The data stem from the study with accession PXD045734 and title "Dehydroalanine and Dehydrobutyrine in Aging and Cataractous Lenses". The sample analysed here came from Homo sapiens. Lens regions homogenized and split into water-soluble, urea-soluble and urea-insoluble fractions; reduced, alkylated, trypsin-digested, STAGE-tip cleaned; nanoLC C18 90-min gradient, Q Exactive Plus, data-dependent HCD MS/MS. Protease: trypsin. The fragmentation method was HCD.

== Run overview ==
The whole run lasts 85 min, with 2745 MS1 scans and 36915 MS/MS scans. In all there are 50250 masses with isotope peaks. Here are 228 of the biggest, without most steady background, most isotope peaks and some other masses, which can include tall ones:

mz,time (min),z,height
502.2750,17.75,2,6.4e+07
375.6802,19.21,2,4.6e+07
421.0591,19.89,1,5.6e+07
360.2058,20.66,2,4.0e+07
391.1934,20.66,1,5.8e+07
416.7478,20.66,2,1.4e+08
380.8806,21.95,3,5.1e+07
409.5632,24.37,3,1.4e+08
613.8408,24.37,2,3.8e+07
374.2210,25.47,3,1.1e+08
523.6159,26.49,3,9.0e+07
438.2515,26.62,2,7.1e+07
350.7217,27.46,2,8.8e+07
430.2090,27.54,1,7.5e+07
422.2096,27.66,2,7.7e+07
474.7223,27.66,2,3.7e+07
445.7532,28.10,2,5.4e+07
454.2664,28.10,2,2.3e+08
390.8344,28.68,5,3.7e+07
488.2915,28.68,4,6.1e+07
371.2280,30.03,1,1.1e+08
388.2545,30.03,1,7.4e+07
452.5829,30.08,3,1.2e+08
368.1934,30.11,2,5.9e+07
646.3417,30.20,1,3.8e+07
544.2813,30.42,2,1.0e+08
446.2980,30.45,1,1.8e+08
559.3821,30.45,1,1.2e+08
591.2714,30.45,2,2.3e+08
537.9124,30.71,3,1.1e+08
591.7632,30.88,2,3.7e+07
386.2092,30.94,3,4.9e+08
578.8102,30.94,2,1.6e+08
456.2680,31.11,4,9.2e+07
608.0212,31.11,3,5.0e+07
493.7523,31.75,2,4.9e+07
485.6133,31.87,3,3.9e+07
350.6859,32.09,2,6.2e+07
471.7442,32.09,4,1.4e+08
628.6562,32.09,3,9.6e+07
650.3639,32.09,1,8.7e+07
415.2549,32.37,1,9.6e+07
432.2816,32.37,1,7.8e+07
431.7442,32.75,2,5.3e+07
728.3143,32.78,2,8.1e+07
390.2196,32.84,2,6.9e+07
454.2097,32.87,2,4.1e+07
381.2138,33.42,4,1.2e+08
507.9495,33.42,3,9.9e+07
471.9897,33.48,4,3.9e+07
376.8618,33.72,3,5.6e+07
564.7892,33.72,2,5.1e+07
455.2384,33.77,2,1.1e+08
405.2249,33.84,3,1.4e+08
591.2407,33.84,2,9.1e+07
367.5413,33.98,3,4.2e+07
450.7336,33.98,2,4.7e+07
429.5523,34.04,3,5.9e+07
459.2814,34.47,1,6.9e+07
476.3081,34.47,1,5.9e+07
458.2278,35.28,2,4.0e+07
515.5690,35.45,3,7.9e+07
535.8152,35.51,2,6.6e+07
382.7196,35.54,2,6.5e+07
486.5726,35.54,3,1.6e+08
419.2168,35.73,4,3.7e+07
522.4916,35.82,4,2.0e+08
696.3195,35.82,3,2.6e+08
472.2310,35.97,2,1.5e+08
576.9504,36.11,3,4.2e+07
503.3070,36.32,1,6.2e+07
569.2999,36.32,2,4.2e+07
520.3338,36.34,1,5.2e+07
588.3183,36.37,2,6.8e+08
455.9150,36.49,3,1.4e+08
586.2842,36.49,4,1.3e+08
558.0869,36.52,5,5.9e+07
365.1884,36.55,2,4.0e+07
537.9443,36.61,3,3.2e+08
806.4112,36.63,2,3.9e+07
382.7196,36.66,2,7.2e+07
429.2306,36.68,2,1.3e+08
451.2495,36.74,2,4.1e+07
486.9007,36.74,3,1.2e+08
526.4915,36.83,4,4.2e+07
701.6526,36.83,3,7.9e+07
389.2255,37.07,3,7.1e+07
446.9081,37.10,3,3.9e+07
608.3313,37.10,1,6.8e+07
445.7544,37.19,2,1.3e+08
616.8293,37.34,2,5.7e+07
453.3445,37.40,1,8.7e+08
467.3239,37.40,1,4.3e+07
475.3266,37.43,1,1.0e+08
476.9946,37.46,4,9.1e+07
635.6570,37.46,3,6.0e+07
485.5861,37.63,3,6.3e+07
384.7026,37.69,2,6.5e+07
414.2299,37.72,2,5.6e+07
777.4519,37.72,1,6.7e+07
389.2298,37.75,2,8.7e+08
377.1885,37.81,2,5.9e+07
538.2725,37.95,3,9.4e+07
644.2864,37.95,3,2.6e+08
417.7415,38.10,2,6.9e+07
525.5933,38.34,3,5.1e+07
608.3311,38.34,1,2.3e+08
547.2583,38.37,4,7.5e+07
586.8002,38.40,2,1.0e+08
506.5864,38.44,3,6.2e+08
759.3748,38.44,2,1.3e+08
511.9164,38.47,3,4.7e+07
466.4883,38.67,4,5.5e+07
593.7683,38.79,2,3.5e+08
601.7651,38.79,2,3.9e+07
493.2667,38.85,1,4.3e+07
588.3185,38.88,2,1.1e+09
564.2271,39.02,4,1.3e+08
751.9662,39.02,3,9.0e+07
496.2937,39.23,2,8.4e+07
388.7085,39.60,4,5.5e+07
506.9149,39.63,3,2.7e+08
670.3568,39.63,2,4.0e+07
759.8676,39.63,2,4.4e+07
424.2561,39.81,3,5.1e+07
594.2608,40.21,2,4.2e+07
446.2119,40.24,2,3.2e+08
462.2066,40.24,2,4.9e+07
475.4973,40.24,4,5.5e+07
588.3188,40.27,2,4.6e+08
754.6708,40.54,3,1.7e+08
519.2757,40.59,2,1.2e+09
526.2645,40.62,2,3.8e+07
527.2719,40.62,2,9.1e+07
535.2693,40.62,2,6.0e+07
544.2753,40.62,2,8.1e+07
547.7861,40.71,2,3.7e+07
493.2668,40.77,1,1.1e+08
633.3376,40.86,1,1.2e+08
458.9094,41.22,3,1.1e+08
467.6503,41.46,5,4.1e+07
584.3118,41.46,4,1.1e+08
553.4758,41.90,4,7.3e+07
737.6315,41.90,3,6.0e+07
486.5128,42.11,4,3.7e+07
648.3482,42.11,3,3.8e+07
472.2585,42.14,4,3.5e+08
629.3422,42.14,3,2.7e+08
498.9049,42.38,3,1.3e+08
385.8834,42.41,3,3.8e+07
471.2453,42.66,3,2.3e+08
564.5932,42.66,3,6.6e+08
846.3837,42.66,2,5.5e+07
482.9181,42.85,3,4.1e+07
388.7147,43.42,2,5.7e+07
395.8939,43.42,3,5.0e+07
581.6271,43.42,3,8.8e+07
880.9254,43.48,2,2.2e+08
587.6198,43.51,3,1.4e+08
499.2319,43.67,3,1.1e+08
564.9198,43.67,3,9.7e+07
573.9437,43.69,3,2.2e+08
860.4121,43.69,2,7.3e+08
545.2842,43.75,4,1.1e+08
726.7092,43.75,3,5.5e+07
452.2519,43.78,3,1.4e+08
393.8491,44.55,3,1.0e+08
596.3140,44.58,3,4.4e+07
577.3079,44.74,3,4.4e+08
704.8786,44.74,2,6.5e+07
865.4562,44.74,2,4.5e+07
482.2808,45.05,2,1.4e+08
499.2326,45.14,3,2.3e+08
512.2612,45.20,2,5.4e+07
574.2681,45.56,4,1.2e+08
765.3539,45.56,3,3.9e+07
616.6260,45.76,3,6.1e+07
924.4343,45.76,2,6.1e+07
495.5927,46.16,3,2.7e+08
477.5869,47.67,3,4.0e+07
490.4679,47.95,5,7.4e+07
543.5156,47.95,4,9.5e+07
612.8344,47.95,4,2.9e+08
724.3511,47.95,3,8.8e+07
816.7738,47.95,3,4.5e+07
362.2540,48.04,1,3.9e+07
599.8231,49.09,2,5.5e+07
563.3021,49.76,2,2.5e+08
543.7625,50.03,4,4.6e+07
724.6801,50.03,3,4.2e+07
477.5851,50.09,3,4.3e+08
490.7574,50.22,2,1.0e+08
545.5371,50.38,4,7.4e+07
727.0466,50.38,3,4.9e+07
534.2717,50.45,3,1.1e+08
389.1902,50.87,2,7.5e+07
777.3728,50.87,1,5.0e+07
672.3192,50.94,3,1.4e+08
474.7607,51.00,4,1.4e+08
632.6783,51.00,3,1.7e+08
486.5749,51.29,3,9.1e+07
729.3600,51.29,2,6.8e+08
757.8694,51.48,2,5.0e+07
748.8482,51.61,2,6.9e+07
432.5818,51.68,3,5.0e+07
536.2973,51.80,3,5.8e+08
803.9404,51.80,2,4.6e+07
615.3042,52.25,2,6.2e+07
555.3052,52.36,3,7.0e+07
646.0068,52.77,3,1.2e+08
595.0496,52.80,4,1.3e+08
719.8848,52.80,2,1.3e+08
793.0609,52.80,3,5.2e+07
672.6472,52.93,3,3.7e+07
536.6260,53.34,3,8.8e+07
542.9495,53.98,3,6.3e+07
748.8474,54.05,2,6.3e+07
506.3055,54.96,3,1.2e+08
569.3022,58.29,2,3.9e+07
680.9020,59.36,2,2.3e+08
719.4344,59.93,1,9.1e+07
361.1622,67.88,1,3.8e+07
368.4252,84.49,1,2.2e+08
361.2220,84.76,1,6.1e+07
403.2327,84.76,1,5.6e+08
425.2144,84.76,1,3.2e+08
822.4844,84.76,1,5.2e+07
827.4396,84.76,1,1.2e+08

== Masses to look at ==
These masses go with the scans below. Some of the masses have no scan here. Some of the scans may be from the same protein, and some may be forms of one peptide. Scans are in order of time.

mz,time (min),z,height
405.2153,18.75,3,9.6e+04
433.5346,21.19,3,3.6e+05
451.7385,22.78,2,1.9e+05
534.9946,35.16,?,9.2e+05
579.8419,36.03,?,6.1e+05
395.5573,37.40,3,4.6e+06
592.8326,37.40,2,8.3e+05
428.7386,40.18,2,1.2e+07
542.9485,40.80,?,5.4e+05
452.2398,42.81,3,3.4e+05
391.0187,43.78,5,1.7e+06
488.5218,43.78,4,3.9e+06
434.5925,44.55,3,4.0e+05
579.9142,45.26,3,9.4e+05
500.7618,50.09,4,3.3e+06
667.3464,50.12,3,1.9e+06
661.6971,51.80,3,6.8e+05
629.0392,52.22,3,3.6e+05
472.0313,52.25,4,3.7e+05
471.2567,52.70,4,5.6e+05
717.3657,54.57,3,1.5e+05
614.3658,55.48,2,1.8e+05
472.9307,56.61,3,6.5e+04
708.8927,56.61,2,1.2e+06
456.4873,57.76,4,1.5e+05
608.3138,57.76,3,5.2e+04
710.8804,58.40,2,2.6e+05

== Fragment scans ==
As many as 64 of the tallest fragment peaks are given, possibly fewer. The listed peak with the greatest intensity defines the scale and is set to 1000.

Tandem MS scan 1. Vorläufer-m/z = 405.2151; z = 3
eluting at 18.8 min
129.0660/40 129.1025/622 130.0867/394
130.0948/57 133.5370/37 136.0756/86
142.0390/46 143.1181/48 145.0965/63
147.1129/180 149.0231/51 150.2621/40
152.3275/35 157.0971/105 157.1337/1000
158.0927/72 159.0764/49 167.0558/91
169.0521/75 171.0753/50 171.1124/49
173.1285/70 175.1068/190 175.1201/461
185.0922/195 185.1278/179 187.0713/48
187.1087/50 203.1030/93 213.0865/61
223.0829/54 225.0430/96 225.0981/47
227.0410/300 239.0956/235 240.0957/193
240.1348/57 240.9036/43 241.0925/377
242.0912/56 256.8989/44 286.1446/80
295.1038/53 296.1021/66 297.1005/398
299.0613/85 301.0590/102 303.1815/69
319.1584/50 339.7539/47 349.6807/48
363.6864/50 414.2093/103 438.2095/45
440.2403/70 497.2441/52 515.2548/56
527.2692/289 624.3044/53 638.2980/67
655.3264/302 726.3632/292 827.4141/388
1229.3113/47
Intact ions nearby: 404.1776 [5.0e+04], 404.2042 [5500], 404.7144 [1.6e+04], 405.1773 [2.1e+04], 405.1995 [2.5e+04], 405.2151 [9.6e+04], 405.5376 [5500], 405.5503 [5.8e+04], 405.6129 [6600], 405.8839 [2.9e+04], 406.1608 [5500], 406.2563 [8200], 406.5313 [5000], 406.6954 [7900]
Annotated peaks: a2 = 157.1337, y1 = 175.1201, y7 = 827.4141, y5 = 655.3264, y6 = 726.3632, y4 = 527.2692, b2 = 185.1278, y7^2+ = 414.2093, y1-17 = 158.0927, y3 = 440.2403, y2 = 303.1815, y5-17 = 638.2980, y9^2+ = 515.2548, y6^2+ = 363.6864, y5-18^2+ = 319.1584
Call: AITTTAQSHQR
Probability correct: 0.99
Other possibilities: none in contention
Source protein: ATP-dependent 6-phosphofructokinase, liver type (PFKL, P17858) (or a close relative)

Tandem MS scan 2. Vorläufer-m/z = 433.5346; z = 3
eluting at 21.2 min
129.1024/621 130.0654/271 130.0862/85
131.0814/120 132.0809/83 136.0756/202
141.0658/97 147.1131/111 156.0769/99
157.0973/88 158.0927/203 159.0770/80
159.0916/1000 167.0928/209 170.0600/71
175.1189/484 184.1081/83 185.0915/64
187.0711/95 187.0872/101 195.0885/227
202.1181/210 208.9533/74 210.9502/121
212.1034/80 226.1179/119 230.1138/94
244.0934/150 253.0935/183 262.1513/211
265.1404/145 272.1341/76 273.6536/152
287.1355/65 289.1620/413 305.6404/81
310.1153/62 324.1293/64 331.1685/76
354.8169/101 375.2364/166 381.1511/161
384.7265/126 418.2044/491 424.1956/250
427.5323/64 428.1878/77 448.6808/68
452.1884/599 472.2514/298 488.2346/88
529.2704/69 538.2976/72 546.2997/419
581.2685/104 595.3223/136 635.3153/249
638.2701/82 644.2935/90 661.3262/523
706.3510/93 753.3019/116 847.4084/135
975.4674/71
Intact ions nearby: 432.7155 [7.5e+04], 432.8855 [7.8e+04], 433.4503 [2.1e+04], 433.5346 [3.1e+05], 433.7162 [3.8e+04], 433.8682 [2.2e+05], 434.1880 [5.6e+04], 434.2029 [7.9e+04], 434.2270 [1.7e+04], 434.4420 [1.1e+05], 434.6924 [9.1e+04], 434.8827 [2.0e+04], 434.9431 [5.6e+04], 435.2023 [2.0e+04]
Annotated peaks: immonium W = 159.0916, b5 = 452.1884, y5 = 661.3262, y3 = 418.2044, y1 = 175.1189, y4 = 546.2997, y2 = 289.1620, a5 = 424.1956, b2 = 195.0885, a2 = 167.0928, y1-17 = 158.0927, b4 = 381.1511, y4^2+ = 273.6536, int EN = 244.0934, y4-17^2+ = 265.1404, y6 = 847.4084, b7 = 753.3019, y10^2+ = 581.2685, int GE = 187.0711, y5-17 = 644.2935, y8^2+ = 488.2346, b6 = 638.2701, int GE-28 = 159.0770, y5^2+ = 331.1685, y2-17 = 272.1341, y8 = 975.4674, y4-17 = 529.2704, prec-18^3+ = 427.5323, b3 = 324.1293
Call: HGEGAWN[Deamidated]KENR
Probability correct: 0.99
Other possibilities: none in contention
Source protein: Bisphosphoglycerate mutase (BPGM, P07738)

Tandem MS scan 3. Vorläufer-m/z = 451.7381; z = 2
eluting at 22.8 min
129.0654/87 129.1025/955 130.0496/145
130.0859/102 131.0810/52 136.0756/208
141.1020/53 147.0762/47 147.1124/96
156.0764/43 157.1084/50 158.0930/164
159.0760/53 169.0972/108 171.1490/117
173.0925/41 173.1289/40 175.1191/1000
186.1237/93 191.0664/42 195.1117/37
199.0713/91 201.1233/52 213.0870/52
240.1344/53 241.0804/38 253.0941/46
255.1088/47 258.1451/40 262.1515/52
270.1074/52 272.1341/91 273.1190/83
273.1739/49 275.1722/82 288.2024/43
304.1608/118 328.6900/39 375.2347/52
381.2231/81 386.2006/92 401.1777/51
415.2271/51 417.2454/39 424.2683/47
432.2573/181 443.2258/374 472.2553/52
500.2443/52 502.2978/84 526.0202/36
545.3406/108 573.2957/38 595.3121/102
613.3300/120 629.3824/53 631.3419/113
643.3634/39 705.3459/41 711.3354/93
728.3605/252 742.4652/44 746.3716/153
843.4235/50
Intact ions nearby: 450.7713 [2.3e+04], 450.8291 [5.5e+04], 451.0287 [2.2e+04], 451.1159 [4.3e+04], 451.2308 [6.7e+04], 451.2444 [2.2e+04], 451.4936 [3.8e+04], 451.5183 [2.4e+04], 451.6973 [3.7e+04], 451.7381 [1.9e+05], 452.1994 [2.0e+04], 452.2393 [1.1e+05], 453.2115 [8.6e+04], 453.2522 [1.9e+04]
Annotated peaks: y1 = 175.1191, prec-17^2+ = 443.2258, b6 = 728.3605, y1-17 = 158.0930, y6 = 746.3716, b5 = 613.3300, y5 = 631.3419, b5-18 = 595.3121, b6-17 = 711.3354, y3-17 = 386.2006, b2 = 272.1341, y4 = 502.2978, y2-17 = 273.1190, b4 = 500.2443, b3 = 401.1777, y1-18 = 157.1084, b2-17 = 255.1088
Call: RN[Deamidated]EVLDR
Probability correct: 0.99
Other possibilities: none in contention
Source protein: Spectrin alpha chain, non-erythrocytic 1 (SPTAN1, Q13813)

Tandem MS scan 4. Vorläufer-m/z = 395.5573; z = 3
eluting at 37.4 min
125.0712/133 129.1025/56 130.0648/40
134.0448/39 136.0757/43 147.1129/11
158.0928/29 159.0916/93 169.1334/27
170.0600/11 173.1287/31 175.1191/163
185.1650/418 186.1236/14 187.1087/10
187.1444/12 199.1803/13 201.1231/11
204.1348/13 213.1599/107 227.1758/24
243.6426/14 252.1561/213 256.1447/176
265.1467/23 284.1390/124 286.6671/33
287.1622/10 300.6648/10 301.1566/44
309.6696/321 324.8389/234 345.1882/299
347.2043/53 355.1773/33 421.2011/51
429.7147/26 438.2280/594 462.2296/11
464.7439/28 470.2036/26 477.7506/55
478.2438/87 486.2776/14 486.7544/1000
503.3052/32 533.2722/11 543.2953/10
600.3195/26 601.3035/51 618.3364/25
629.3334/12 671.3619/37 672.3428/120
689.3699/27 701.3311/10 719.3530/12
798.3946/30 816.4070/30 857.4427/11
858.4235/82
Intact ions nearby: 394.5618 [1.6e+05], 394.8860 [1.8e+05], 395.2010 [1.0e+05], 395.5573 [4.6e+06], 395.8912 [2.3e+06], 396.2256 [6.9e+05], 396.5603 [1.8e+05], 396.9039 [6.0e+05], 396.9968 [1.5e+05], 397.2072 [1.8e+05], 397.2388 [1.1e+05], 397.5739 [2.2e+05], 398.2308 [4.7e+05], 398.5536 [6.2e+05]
Annotated peaks: y8^2+ = 486.7544, y7^2+ = 438.2280, a2 = 185.1650, y5^2+ = 309.6696, y6^2+ = 345.1882, y8^3+ = 324.8389, y4^2+ = 252.1561, int PW-28 = 256.1447, y1 = 175.1191, int PW = 284.1390, y6-17 = 672.3428, b2 = 213.1599, immonium W = 159.0916, y8-17^2+ = 478.2438, y7-17 = 858.4235, y8-18^2+ = 477.7506, y3 = 347.2043, y5-17 = 601.3035, y5-17^2+ = 301.1566, y6-18 = 671.3619, int PWA = 355.1773, y4 = 503.3052, y1-17 = 158.0928, y6 = 689.3699, y7-17^2+ = 429.7147, y5-18 = 600.3195, int PWAD = 470.2036, y5 = 618.3364, y4-17 = 486.2776, y4-17^2+ = 243.6426, y7-18 = 857.4427, y9^2+ = 543.2953, y5-18^2+ = 300.6648
Call: VLPWADRTAR
Probability correct: 0.99
Other possibilities: none in contention
Source protein: Lengsin (LGSN, Q5TDP6)

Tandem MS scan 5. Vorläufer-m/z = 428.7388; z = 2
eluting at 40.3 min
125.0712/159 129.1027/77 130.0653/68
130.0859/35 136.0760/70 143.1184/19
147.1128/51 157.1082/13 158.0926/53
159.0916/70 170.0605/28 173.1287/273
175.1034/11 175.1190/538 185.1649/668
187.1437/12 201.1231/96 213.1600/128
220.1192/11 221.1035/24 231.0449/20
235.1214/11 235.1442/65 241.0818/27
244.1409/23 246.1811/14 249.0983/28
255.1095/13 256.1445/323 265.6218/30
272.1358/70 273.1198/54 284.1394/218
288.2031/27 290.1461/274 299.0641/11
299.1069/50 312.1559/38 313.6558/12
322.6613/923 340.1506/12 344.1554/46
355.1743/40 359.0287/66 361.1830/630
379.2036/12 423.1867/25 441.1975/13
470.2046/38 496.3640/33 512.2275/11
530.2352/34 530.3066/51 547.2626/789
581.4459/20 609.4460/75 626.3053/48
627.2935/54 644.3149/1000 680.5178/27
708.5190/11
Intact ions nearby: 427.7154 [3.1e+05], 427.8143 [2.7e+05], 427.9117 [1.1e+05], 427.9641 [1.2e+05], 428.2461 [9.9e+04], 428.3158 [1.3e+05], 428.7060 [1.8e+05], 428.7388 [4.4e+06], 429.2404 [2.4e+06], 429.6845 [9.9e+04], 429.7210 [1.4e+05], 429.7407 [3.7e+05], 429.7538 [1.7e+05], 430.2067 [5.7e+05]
Against scan 4, this peptide measures about 328.19 Da lighter. Recurring here: scan 4's b2 and y1. Moved by the same mass, divided by the ion's charge: that scan's y5 to 290.1461 (y2 here), y6 to 361.1830 (y3 here), y8^2+ to 322.6613 (y5^2+ here), y9^2+ to 379.2036 (y6^2+ here).
Annotated peaks: y5 = 644.3149, y5^2+ = 322.6613, y4 = 547.2626, a2 = 185.1649, y3 = 361.1830, y1 = 175.1190, int PW-28 = 256.1445, y2 = 290.1461, int PW = 284.1394, b2 = 213.1600, immonium W = 159.0916, y2-18 = 272.1358, y5-17 = 627.2935, y2-17 = 273.1198, y1-17 = 158.0926, y5-18 = 626.3053, y3-17 = 344.1554, int PWA = 355.1743, int PWAD = 470.2046, y4-17 = 530.2352, y4-17^2+ = 265.6218, y1-18 = 157.1082, y6^2+ = 379.2036, y5-18^2+ = 313.6558
Call: VLPWADR
Probability correct: 0.99
Other possibilities: none in contention
Source protein: Lengsin (LGSN, Q5TDP6)

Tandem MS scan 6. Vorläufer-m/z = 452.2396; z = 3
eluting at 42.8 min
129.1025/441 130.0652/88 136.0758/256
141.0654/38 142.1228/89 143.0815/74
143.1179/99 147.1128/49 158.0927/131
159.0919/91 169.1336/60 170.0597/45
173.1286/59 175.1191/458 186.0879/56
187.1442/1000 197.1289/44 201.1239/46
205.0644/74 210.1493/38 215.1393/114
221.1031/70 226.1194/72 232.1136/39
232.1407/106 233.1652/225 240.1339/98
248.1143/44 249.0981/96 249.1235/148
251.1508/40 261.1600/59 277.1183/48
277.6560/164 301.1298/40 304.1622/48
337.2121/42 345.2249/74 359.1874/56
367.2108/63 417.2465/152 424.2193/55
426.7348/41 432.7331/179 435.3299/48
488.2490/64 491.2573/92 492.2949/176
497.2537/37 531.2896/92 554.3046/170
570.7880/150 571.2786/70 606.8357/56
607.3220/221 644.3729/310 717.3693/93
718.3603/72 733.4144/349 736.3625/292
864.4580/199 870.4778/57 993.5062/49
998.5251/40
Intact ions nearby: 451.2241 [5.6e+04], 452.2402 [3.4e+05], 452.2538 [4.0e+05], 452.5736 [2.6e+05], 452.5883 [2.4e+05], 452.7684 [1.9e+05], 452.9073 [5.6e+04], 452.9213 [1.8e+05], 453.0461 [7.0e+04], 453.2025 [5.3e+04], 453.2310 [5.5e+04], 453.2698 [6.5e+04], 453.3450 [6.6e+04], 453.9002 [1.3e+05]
Annotated peaks: none made
Call: no reliable match

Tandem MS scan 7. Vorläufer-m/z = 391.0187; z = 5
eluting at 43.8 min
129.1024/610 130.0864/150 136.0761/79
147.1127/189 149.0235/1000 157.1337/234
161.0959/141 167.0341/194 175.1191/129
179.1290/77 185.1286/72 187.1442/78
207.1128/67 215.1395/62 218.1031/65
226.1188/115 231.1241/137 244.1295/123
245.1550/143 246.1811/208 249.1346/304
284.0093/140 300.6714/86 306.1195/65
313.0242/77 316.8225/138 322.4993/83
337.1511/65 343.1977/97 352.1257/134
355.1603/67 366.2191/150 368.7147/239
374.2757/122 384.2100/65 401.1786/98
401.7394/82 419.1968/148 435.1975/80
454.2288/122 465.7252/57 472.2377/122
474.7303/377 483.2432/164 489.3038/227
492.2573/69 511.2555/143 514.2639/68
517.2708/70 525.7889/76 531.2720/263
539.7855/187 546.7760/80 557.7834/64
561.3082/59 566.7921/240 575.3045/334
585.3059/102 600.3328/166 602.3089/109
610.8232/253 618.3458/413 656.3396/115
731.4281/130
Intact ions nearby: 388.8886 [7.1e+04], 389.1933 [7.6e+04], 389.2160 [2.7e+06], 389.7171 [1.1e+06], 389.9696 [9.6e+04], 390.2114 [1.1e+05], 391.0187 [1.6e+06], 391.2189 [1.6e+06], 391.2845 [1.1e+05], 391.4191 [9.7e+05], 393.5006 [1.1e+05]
Annotated peaks: y1-18 = 129.1024, y5 = 618.3458, b8-17^2+ = 474.7303, b10^2+ = 575.3045, b2-17 = 249.1346, b9-17^2+ = 531.2720, b11^2+ = 610.8232, b10-17^2+ = 566.7921, int LA-28 = 157.1337, y4 = 489.3038, y2 = 246.1811, y1 = 147.1127, b9^2+ = 539.7855, y5-18 = 600.3328, b8^2+ = 483.2432, y1-17 = 130.0864, y6^2+ = 366.2191, y4^2+ = 245.1550, y6 = 731.4281, int DK = 244.1295, y3 = 374.2757, int EDKV = 472.2377, b11-17^2+ = 602.3089, int ERD = 401.1786, int DKV = 343.1977, y5-18^2+ = 300.6714, b8^3+ = 322.4993, y7^2+ = 401.7394, b4-17 = 435.1975, y3-17^2+ = 179.1290, int LA = 185.1286, int LERD = 514.2639, b4-17^2+ = 218.1031
Call: KHEGLERDLAALEDKVK
Probability correct: 0.99
Other possibilities: none in contention
Source protein: Spectrin alpha chain, non-erythrocytic 1 (SPTAN1, Q13813)

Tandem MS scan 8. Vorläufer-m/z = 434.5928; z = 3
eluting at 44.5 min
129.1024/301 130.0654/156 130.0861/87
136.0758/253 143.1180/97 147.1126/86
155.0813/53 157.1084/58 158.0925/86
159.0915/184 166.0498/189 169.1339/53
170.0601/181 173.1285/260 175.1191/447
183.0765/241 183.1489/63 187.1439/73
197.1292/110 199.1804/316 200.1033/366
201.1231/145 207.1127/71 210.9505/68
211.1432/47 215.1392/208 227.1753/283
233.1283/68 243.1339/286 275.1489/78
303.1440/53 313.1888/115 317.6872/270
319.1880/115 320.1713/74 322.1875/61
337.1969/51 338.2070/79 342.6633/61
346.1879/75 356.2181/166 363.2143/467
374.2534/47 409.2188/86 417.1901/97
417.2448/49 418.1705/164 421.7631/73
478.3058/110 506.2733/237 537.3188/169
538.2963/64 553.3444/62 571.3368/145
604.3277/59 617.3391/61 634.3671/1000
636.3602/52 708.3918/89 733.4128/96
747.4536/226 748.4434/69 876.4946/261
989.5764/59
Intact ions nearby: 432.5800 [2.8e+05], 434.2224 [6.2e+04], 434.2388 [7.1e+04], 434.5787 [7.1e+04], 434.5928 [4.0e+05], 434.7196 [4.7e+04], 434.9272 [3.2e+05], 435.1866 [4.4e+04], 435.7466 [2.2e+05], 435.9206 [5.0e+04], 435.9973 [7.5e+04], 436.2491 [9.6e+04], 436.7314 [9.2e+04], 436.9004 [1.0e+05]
Annotated peaks: y5 = 634.3671, b2 = 200.1033, y1-18 = 129.1024, y5^2+ = 317.6872, y7 = 876.4946, immonium Y = 136.0758, b2-17 = 183.0765, y6 = 747.4536, y4 = 537.3188, int LLE = 356.2181, b3 = 313.1888, y1-17 = 130.0861, y1 = 147.1126, int LLE-18 = 338.2070, b5-17 = 538.2963, y5-17 = 617.3391, y8 = 989.5764, y3 = 374.2534
Call: AQLLELPYARK
Probability correct: 0.99
Other possibilities: none in contention
Source protein: Serpin B9 (SERPINB9, P50453)

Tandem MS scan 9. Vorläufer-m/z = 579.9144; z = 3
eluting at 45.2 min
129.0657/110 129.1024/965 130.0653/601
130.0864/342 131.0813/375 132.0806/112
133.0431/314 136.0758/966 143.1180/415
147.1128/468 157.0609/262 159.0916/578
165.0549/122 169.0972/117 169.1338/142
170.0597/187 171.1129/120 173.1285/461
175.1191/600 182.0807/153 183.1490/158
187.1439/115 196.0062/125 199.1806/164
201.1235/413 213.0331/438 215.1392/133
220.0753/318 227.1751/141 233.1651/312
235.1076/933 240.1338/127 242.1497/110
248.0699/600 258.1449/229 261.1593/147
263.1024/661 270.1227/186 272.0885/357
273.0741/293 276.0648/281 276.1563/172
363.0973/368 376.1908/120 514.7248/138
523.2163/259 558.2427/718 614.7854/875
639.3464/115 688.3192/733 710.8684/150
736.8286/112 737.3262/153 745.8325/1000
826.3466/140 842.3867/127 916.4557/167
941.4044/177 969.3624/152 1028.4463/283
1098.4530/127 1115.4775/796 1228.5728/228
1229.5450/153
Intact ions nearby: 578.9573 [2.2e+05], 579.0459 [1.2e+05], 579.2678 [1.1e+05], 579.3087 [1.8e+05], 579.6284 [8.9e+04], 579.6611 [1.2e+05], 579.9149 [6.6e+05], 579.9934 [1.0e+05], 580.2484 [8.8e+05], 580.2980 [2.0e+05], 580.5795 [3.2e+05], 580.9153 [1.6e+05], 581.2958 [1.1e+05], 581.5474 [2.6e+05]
Annotated peaks: y12^2+ = 745.8325, y1-18 = 129.1024, y10^2+ = 614.7854, y9 = 1115.4775, y11^2+ = 688.3192, y9^2+ = 558.2427, b2 = 248.0699, y1 = 147.1128, b3 = 363.0973, y1-17 = 130.0864, a2 = 220.0753, immonium C(cam) = 133.0431, y8 = 1028.4463, y4 = 523.2163, y2-18 = 258.1449, y10 = 1228.5728, y2 = 276.1563, y12-17^2+ = 737.3262, y8^2+ = 514.7248, y9-17 = 1098.4530, y12-18^2+ = 736.8286
Call: SC[Carbamidomethyl]DFLSSFRDSC[Carbamidomethyl]Q[Deamidated]K
Probability correct: 0.99
Other possibilities: none in contention
Source protein: Serpin B6 (SERPINB6, P35237)

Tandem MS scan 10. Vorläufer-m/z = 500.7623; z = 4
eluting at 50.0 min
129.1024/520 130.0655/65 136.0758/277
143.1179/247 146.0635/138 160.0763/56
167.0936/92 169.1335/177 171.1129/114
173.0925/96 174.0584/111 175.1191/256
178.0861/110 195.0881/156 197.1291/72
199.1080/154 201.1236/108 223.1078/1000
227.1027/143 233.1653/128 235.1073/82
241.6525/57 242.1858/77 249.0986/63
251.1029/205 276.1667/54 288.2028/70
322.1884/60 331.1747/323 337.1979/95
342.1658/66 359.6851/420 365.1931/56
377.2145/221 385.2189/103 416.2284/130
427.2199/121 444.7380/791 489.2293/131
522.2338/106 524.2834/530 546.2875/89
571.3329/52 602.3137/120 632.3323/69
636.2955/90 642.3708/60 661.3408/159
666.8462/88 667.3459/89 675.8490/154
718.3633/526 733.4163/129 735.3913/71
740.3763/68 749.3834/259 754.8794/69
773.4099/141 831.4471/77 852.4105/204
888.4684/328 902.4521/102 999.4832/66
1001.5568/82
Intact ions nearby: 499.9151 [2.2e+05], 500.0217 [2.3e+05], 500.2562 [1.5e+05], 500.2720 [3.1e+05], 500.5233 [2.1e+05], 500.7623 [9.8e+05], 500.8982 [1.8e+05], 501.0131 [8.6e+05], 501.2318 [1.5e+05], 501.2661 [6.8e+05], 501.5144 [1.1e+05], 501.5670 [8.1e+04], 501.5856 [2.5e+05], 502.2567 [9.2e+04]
Annotated peaks: a2 = 223.1078, y8^2+ = 444.7380, y4 = 524.2834, y6 = 718.3633, y6^2+ = 359.6851, y8 = 888.4684, y5^2+ = 331.1747, immonium Y = 136.0758, y1 = 175.1191, int LG-28 = 143.1179, y3 = 377.2145, b2 = 251.1029, b8 = 852.4105, y5 = 661.3408, int GH = 195.0881, y12^2+ = 675.8490, y7^2+ = 416.2284, int LG = 171.1129, int GH-28 = 167.0936, prec^3+ = 667.3459, y15^3+ = 546.2875, y9 = 1001.5568, int IK = 242.1858, y7 = 831.4471, y11^2+ = 632.3323, y14^2+ = 754.8794, b9 = 999.4832, int GLGH = 365.1931, y2 = 276.1667
Call: SYIKGTSDFLGLGHFTTR
Probability correct: 0.99
Other possibilities: none in contention
Source protein: Lactase-like protein (LCTL, Q6UWM7)

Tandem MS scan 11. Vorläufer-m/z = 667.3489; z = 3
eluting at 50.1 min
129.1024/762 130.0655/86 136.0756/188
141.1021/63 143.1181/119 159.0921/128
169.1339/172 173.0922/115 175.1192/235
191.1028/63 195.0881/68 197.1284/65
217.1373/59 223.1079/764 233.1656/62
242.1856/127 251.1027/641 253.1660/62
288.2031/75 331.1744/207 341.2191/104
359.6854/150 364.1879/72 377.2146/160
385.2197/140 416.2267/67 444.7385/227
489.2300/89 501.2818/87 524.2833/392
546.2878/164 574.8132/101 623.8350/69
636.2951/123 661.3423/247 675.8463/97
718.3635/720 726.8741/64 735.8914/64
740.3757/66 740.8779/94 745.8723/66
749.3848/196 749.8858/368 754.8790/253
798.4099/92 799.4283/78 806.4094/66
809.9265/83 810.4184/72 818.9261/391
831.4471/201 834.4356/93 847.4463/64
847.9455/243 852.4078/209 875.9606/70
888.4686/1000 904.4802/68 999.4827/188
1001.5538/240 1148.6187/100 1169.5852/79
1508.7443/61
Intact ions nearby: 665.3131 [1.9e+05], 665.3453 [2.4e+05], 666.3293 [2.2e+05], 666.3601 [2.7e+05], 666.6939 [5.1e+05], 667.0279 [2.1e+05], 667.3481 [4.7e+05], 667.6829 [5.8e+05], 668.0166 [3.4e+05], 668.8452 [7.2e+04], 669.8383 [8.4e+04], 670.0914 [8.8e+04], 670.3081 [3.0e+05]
The same neutral mass as scan 10, in a different charge state and at about the same time. Shared peaks include that scan's y7, y7^2+, y8, y8^2+, y9, y12^2+, y14^2+ and y15^3+.
Annotated peaks: y8 = 888.4686, a2 = 223.1079, y6 = 718.3635, b2 = 251.1027, y4 = 524.2833, y15^2+ = 818.9261, y14^2+ = 754.8790, y5 = 661.3423, y9 = 1001.5538, y1 = 175.1192, y8^2+ = 444.7385, b8 = 852.4078, y5^2+ = 331.1744, y7 = 831.4471, b9 = 999.4827, immonium Y = 136.0756, y15^3+ = 546.2878, y3 = 377.2146, y6^2+ = 359.6854, int IK = 242.1856, int LGLG = 341.2191, y10^2+ = 574.8132, y10 = 1148.6187, y12^2+ = 675.8463, y9^2+ = 501.2818, y15-18^2+ = 809.9265, b11 = 1169.5852, y15-17^2+ = 810.4184, b3 = 364.1879, int GH = 195.0881, y7^2+ = 416.2267, y14-18^2+ = 745.8723, y14 = 1508.7443
Call: SYIKGTSDFLGLGHFTTR
Probability correct: 0.99
Other possibilities: none in contention
Source protein: Lactase-like protein (LCTL, Q6UWM7)

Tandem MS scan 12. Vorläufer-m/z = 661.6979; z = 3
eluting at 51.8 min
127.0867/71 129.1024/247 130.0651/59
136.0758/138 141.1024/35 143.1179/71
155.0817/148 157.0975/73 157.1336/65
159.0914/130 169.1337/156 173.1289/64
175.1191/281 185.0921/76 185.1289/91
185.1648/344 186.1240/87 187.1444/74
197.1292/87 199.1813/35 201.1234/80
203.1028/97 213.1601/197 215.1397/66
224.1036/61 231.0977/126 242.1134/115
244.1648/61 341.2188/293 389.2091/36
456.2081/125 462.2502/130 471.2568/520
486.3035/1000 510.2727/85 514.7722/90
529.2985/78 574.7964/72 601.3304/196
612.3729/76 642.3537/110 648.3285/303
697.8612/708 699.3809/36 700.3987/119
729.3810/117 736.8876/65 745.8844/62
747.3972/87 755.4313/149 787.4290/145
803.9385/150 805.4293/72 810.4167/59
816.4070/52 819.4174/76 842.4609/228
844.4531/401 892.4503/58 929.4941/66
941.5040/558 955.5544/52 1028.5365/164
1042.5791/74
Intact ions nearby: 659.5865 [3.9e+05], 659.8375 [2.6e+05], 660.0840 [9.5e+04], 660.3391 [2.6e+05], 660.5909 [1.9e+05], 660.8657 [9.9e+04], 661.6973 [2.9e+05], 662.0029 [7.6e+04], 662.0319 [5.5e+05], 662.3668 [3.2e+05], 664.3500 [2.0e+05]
Annotated peaks: y4 = 486.3035, y9 = 941.5040, y9^2+ = 471.2568, y8 = 844.4531, y1 = 175.1191, b8 = 842.4609, y5 = 601.3304, y10 = 1028.5365, int PG = 155.0817, y7 = 787.4290, y9-18^2+ = 462.2502, b2 = 231.0977, int PGSVD = 456.2081, y6 = 700.3987, b7 = 729.3810, int SPG = 242.1134, a2 = 203.1028, int IA = 185.1289, y10^2+ = 514.7722, y3-18^2+ = 186.1240, int LT-18 = 197.1292, int LS = 201.1234, b5 = 529.2985, int SP = 185.0921, b10 = 1042.5791, int LT-28 = 187.1444, int SP-28 = 157.0975, int PG-28 = 127.0867, int LT = 215.1397, int IA-28 = 157.1336, int LS-28 = 173.1289, int SPG-18 = 224.1036, b9 = 955.5544
Call: TEGKIAELLSPGSVDPLTR
Probability correct: 0.99
Other possibilities: none in contention
Source protein: Serpin B6 (SERPINB6, P35237)

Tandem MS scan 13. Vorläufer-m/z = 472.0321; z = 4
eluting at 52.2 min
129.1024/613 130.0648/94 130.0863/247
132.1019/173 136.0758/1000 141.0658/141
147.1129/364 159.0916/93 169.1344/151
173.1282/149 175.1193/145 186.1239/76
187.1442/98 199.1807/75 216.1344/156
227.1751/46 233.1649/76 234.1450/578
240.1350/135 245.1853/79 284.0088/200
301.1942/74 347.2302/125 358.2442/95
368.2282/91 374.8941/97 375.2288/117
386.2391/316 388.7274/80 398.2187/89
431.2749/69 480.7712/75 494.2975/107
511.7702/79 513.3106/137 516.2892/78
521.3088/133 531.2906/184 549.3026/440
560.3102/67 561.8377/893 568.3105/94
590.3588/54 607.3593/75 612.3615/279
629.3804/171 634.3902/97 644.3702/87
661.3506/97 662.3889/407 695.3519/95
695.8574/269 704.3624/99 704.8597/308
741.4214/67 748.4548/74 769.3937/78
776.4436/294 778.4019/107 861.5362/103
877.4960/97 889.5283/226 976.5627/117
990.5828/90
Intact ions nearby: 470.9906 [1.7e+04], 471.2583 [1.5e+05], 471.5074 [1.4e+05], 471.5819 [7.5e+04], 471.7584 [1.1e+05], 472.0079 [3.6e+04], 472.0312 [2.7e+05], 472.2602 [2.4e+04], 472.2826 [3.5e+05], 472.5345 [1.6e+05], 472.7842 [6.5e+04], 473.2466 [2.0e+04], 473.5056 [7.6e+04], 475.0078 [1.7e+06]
Annotated peaks: immonium Y = 136.0758, y9^2+ = 561.8377, y1-18 = 129.1024, y2 = 234.1450, b5 = 549.3026, b6 = 662.3889, y1 = 147.1129, b4 = 386.2391, int PYRVIF = 776.4436, y10^2+ = 612.3615, y1-17 = 130.0863, b5-18 = 531.2906, int PYRVI = 629.3804, y2-18 = 216.1344, y8^2+ = 513.3106, a5 = 521.3088, y3 = 347.2302, y9^3+ M+1 = 375.2288, y4 = 494.2975, a6 = 634.3902, y9^3+ = 374.8941, a4 = 358.2442, b4-18 = 368.2282, int PYRV = 516.2892, b2 = 186.1239, y5-17 = 590.3588
Call: KGTVYLTPYRVIFLSK
Probability correct: 0.99
Other possibilities: none in contention
Source protein: WW domain-binding protein 2 (WBP2, Q969T9)

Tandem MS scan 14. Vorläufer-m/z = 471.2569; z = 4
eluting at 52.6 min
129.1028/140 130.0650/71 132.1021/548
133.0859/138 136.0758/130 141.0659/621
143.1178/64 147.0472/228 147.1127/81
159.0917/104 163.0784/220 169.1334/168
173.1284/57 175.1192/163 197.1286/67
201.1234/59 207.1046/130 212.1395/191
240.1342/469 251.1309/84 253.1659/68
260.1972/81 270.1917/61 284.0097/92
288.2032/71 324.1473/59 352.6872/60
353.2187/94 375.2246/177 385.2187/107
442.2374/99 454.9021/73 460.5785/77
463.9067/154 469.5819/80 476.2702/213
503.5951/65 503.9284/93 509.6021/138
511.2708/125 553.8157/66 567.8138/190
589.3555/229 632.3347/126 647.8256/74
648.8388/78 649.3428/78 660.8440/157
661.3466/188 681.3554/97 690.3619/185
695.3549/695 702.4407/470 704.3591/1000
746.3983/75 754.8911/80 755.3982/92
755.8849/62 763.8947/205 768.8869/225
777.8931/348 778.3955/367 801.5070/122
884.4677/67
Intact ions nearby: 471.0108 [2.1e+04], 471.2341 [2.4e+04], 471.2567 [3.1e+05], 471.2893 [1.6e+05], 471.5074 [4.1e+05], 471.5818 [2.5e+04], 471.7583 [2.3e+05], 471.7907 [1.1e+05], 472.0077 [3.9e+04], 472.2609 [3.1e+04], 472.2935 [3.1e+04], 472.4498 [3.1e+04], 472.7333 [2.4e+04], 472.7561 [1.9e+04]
Annotated peaks: none made
Call: unassigned

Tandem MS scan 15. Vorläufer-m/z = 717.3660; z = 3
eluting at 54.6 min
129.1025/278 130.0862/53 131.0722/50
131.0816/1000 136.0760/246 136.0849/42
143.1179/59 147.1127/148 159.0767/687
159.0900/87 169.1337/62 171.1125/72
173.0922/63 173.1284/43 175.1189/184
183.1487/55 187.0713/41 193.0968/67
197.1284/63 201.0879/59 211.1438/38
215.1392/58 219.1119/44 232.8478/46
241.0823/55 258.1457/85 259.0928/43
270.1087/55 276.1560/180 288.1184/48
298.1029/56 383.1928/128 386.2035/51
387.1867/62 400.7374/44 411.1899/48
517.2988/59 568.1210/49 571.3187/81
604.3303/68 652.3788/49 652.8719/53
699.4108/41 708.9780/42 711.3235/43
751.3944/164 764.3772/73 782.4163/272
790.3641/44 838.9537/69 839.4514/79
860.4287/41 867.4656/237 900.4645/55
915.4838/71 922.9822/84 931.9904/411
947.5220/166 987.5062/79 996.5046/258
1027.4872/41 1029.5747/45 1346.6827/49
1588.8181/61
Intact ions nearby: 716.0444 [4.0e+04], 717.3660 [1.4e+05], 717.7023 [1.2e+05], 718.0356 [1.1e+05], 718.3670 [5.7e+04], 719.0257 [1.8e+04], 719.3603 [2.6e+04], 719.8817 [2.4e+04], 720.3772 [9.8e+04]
Annotated peaks: a2 = 131.0816, b2 = 159.0767, y16^2+ = 931.9904, y1-18 = 129.1025, y13^2+ = 782.4163, y17^2+ = 996.5046, y15^2+ = 867.4656, y2 = 276.1560, y8 = 947.5220, y6 = 751.3944, y1 = 147.1127, y2-18 = 258.1457, y16-18^2+ = 922.9822, y14^2+ M+1 = 839.4514, y17-18^2+ = 987.5062, int GL = 171.1125, y14^2+ = 838.9537, y5 = 604.3303, int AE-28 = 173.0922, int PV = 197.1284, y3-17 = 387.1867, int PV-28 = 169.1337, int AE = 201.0879, y4 = 517.2988, int GL-28 = 143.1179, int LP-28 = 183.1487, b3-18 = 270.1087, int EQ[Deamidated]-18 = 241.0823, y1-17 = 130.0862, y3-18 = 386.2035, y11^2+ = 652.3788, b3 = 288.1184, int EQ[Deamidated] = 259.0928, int Q[Deamidated]G = 187.0713, int LP = 211.1438
Call: SAEQ[Deamidated]GLEMSRLPVFSLQEK
Probability correct: 0.90
Other possibilities: none in contention
Source protein: Lactase-like protein (LCTL, Q6UWM7)

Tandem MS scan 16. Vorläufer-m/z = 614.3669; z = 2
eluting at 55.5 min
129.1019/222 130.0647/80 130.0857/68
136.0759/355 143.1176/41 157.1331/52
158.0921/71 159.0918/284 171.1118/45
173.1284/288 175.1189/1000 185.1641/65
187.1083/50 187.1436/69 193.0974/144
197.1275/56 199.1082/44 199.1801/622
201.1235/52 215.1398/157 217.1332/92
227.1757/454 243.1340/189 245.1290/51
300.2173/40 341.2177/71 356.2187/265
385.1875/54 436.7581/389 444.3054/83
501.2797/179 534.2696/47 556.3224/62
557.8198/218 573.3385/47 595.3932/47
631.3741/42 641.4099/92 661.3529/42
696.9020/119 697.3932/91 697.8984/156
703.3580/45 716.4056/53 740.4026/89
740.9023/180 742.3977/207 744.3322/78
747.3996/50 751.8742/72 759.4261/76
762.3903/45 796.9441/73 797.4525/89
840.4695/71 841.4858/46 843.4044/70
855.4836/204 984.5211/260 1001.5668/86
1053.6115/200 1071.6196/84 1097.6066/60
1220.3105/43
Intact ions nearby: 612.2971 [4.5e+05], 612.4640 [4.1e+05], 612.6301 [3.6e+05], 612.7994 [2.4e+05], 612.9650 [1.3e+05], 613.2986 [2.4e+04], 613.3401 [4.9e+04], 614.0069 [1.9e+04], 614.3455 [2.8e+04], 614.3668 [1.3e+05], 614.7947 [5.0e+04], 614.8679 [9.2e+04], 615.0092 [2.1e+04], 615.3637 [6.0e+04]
Annotated peaks: y1 = 175.1189, a2 = 199.1801, b2 = 227.1757, y6^2+ = 436.7581, immonium W = 159.0918, b3 = 356.2187, y7-17 = 984.5211, y8^2+ = 557.8198, y5-17 = 742.3977, y6-17 = 855.4836, b8 = 1053.6115, int LE = 243.1340, y7^2+ = 501.2797, int LE-28 = 215.1398, y3 = 444.3054, y5 = 759.4261, y1-17 = 158.0921, y4-17 = 556.3224, y8-17 = 1097.6066
Call: LLELWELRR
Probability correct: 0.99
Other possibilities: none in contention
Source protein: Spectrin alpha chain, non-erythrocytic 1 (SPTAN1, Q13813)

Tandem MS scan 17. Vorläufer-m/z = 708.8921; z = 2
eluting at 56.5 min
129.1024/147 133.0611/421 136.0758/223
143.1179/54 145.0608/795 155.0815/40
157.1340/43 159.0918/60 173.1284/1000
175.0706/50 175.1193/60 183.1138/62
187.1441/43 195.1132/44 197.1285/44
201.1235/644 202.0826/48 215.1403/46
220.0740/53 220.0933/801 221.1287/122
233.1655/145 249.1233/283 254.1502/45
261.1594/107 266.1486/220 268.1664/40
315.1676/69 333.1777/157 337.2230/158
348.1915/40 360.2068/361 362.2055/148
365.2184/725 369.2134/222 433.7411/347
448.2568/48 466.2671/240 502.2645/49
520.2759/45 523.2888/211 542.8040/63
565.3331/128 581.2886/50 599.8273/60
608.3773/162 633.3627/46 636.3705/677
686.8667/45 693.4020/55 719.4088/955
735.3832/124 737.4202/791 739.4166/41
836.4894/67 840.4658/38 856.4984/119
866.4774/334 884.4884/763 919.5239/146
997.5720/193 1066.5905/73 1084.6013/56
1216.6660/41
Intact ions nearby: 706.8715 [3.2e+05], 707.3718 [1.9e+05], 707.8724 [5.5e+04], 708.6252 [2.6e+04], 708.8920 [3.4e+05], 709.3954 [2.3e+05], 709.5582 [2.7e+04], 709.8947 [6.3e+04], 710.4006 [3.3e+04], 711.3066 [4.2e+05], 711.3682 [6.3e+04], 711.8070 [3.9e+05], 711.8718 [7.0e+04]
Annotated peaks: a2 = 173.1284, y3 = 220.0933, int VPPA = 365.2184, b2 = 201.1235, y2 = 133.0611, b5 = 466.2671, int PAVT = 369.2134, int PPA = 266.1486, int PPAVTG = 523.2888, y4 = 333.1777, int ITF = 362.2055, b10-18 = 919.5239, b6 = 565.3331, b11-18 = 1066.5905, y4-18 = 315.1676, b9 = 836.4894, b2-18 = 183.1138, b11 = 1084.6013, y6 = 581.2886, y3-18 = 202.0826, b5-18 = 448.2568, y13 = 1216.6660, int PAV = 268.1664, int FLS = 348.1915
Call: TVPPAVTGITFLSGG
Probability correct: 0.99
Other possibilities: none in contention
Source protein: Fructose-bisphosphate aldolase A (ALDOA, P04075)

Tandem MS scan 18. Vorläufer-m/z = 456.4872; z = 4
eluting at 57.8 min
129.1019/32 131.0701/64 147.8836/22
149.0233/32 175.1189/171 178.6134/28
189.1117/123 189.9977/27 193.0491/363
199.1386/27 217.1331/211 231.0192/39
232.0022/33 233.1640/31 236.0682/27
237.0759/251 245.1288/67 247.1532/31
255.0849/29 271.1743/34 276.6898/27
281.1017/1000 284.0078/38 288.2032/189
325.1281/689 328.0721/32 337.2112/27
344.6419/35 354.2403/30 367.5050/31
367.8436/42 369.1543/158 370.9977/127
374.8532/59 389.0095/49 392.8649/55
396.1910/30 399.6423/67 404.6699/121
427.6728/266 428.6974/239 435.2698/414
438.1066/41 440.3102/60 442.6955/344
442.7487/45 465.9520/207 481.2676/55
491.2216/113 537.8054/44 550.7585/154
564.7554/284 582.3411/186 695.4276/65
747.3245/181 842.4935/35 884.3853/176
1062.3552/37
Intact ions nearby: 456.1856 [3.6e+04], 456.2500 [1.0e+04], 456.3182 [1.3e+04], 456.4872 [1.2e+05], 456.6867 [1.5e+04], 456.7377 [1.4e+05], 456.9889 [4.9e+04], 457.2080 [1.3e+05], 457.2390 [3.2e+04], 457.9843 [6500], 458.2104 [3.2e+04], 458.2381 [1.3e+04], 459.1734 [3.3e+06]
Annotated peaks: y3 = 435.2698, b7^2+ = 442.6955, b9^2+ = 564.7554, y2 = 288.2032, y4 = 582.3411, b6 = 747.3245, b7 = 884.3853, y1 = 175.1189, b8^2+ = 491.2216, y5 = 695.4276, y6 = 842.4935, y2-17 = 271.1743
Call: PRFC[Carbamidomethyl]ADHPFLFFIR
Probability correct: 0.99
Other possibilities: none in contention
Source protein: Serpin B9 (SERPINB9, P50453) (or a close relative)

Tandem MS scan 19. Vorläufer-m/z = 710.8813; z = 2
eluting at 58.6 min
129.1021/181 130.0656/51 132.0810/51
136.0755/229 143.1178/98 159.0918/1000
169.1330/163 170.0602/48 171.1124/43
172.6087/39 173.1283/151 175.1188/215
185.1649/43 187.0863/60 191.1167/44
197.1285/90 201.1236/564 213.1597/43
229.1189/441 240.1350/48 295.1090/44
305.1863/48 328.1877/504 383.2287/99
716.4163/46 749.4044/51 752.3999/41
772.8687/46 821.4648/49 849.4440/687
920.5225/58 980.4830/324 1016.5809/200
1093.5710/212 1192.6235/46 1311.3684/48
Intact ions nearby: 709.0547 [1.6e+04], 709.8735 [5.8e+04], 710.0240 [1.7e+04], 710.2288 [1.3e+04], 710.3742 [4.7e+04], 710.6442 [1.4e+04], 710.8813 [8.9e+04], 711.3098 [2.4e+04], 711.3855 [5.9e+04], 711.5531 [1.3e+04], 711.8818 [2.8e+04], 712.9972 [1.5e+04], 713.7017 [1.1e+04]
Annotated peaks: y7 = 849.4440, a2 = 201.1236, b3 = 328.1877, b2 = 229.1189, y8 = 980.4830, y1 = 175.1188, y9 = 1093.5710, y10 = 1192.6235, int IV = 213.1597, int IV-28 = 185.1649, y6 = 752.3999
Call: DIVLMPELSTFR
Probability correct: 0.99
Other possibilities: none in contention
Source protein: Lengsin (LGSN, Q5TDP6)

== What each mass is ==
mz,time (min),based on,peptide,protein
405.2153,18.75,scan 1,AITTTAQSHQR,PFKL (or a close relative)
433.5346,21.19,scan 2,HGEGAWN[Deamidated]KENR,BPGM
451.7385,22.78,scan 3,RN[Deamidated]EVLDR,SPTAN1
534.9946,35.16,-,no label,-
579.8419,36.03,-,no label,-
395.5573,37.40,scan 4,VLPWADRTAR,LGSN
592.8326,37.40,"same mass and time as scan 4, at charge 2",VLPWADRTAR,LGSN
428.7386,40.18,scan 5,VLPWADR,LGSN
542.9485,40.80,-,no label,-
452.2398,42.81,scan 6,no label,-
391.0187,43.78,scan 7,KHEGLERDLAALEDKVK,SPTAN1
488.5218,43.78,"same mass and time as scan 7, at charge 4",KHEGLERDLAALEDKVK,SPTAN1
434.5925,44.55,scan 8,AQLLELPYARK,SERPINB9
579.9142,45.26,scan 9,SC[Carbamidomethyl]DFLSSFRDSC[Carbamidomethyl]Q[Deamidated]K,SERPINB6
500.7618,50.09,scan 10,SYIKGTSDFLGLGHFTTR,LCTL
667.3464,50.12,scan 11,SYIKGTSDFLGLGHFTTR,LCTL
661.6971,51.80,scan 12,TEGKIAELLSPGSVDPLTR,SERPINB6
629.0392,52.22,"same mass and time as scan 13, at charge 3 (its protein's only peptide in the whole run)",KGTVYLTPYRVIFLSK,WBP2 (rests on one peptide)
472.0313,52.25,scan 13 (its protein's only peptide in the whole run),KGTVYLTPYRVIFLSK,WBP2 (rests on one peptide)
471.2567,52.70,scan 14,no label,-
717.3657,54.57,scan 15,SAEQ[Deamidated]GLEMSRLPVFSLQEK,LCTL
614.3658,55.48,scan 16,LLELWELRR,SPTAN1
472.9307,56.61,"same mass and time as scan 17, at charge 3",TVPPAVTGITFLSGG,ALDOA
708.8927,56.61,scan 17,TVPPAVTGITFLSGG,ALDOA
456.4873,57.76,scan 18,PRFC[Carbamidomethyl]ADHPFLFFIR,SERPINB9 (or a close relative)
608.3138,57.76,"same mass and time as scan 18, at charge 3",PRFC[Carbamidomethyl]ADHPFLFFIR,SERPINB9 (or a close relative)
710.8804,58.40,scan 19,DIVLMPELSTFR,LGSN

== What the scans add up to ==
- Scans 3, 7 and 16: 3 peptides of Spectrin alpha chain, non-erythrocytic 1 (SPTAN1, Q13813). These scans cover residues 296-312, 452-460 and 1526-1532 of its 2472 residues.
- Scans 4, 5 and 19: 3 peptides of Lengsin (LGSN, Q5TDP6). These scans cover residues 146-167 of its 509 residues.
- Scans 8 and 18: 2 peptides of Serpin B9 (SERPINB9, P50453). These scans cover residues 214-224 and 347-360 of its 376 residues. 1 of the peptides could also come from a close relative.
- Scans 9 and 12: 2 peptides of Serpin B6 (SERPINB6, P35237). These scans cover residues 99-112 and 142-160 of its 376 residues.
- Scans 10, 11 and 15: 2 peptides of Lactase-like protein (LCTL, Q6UWM7). These scans cover residues 311-347 of its 567 residues.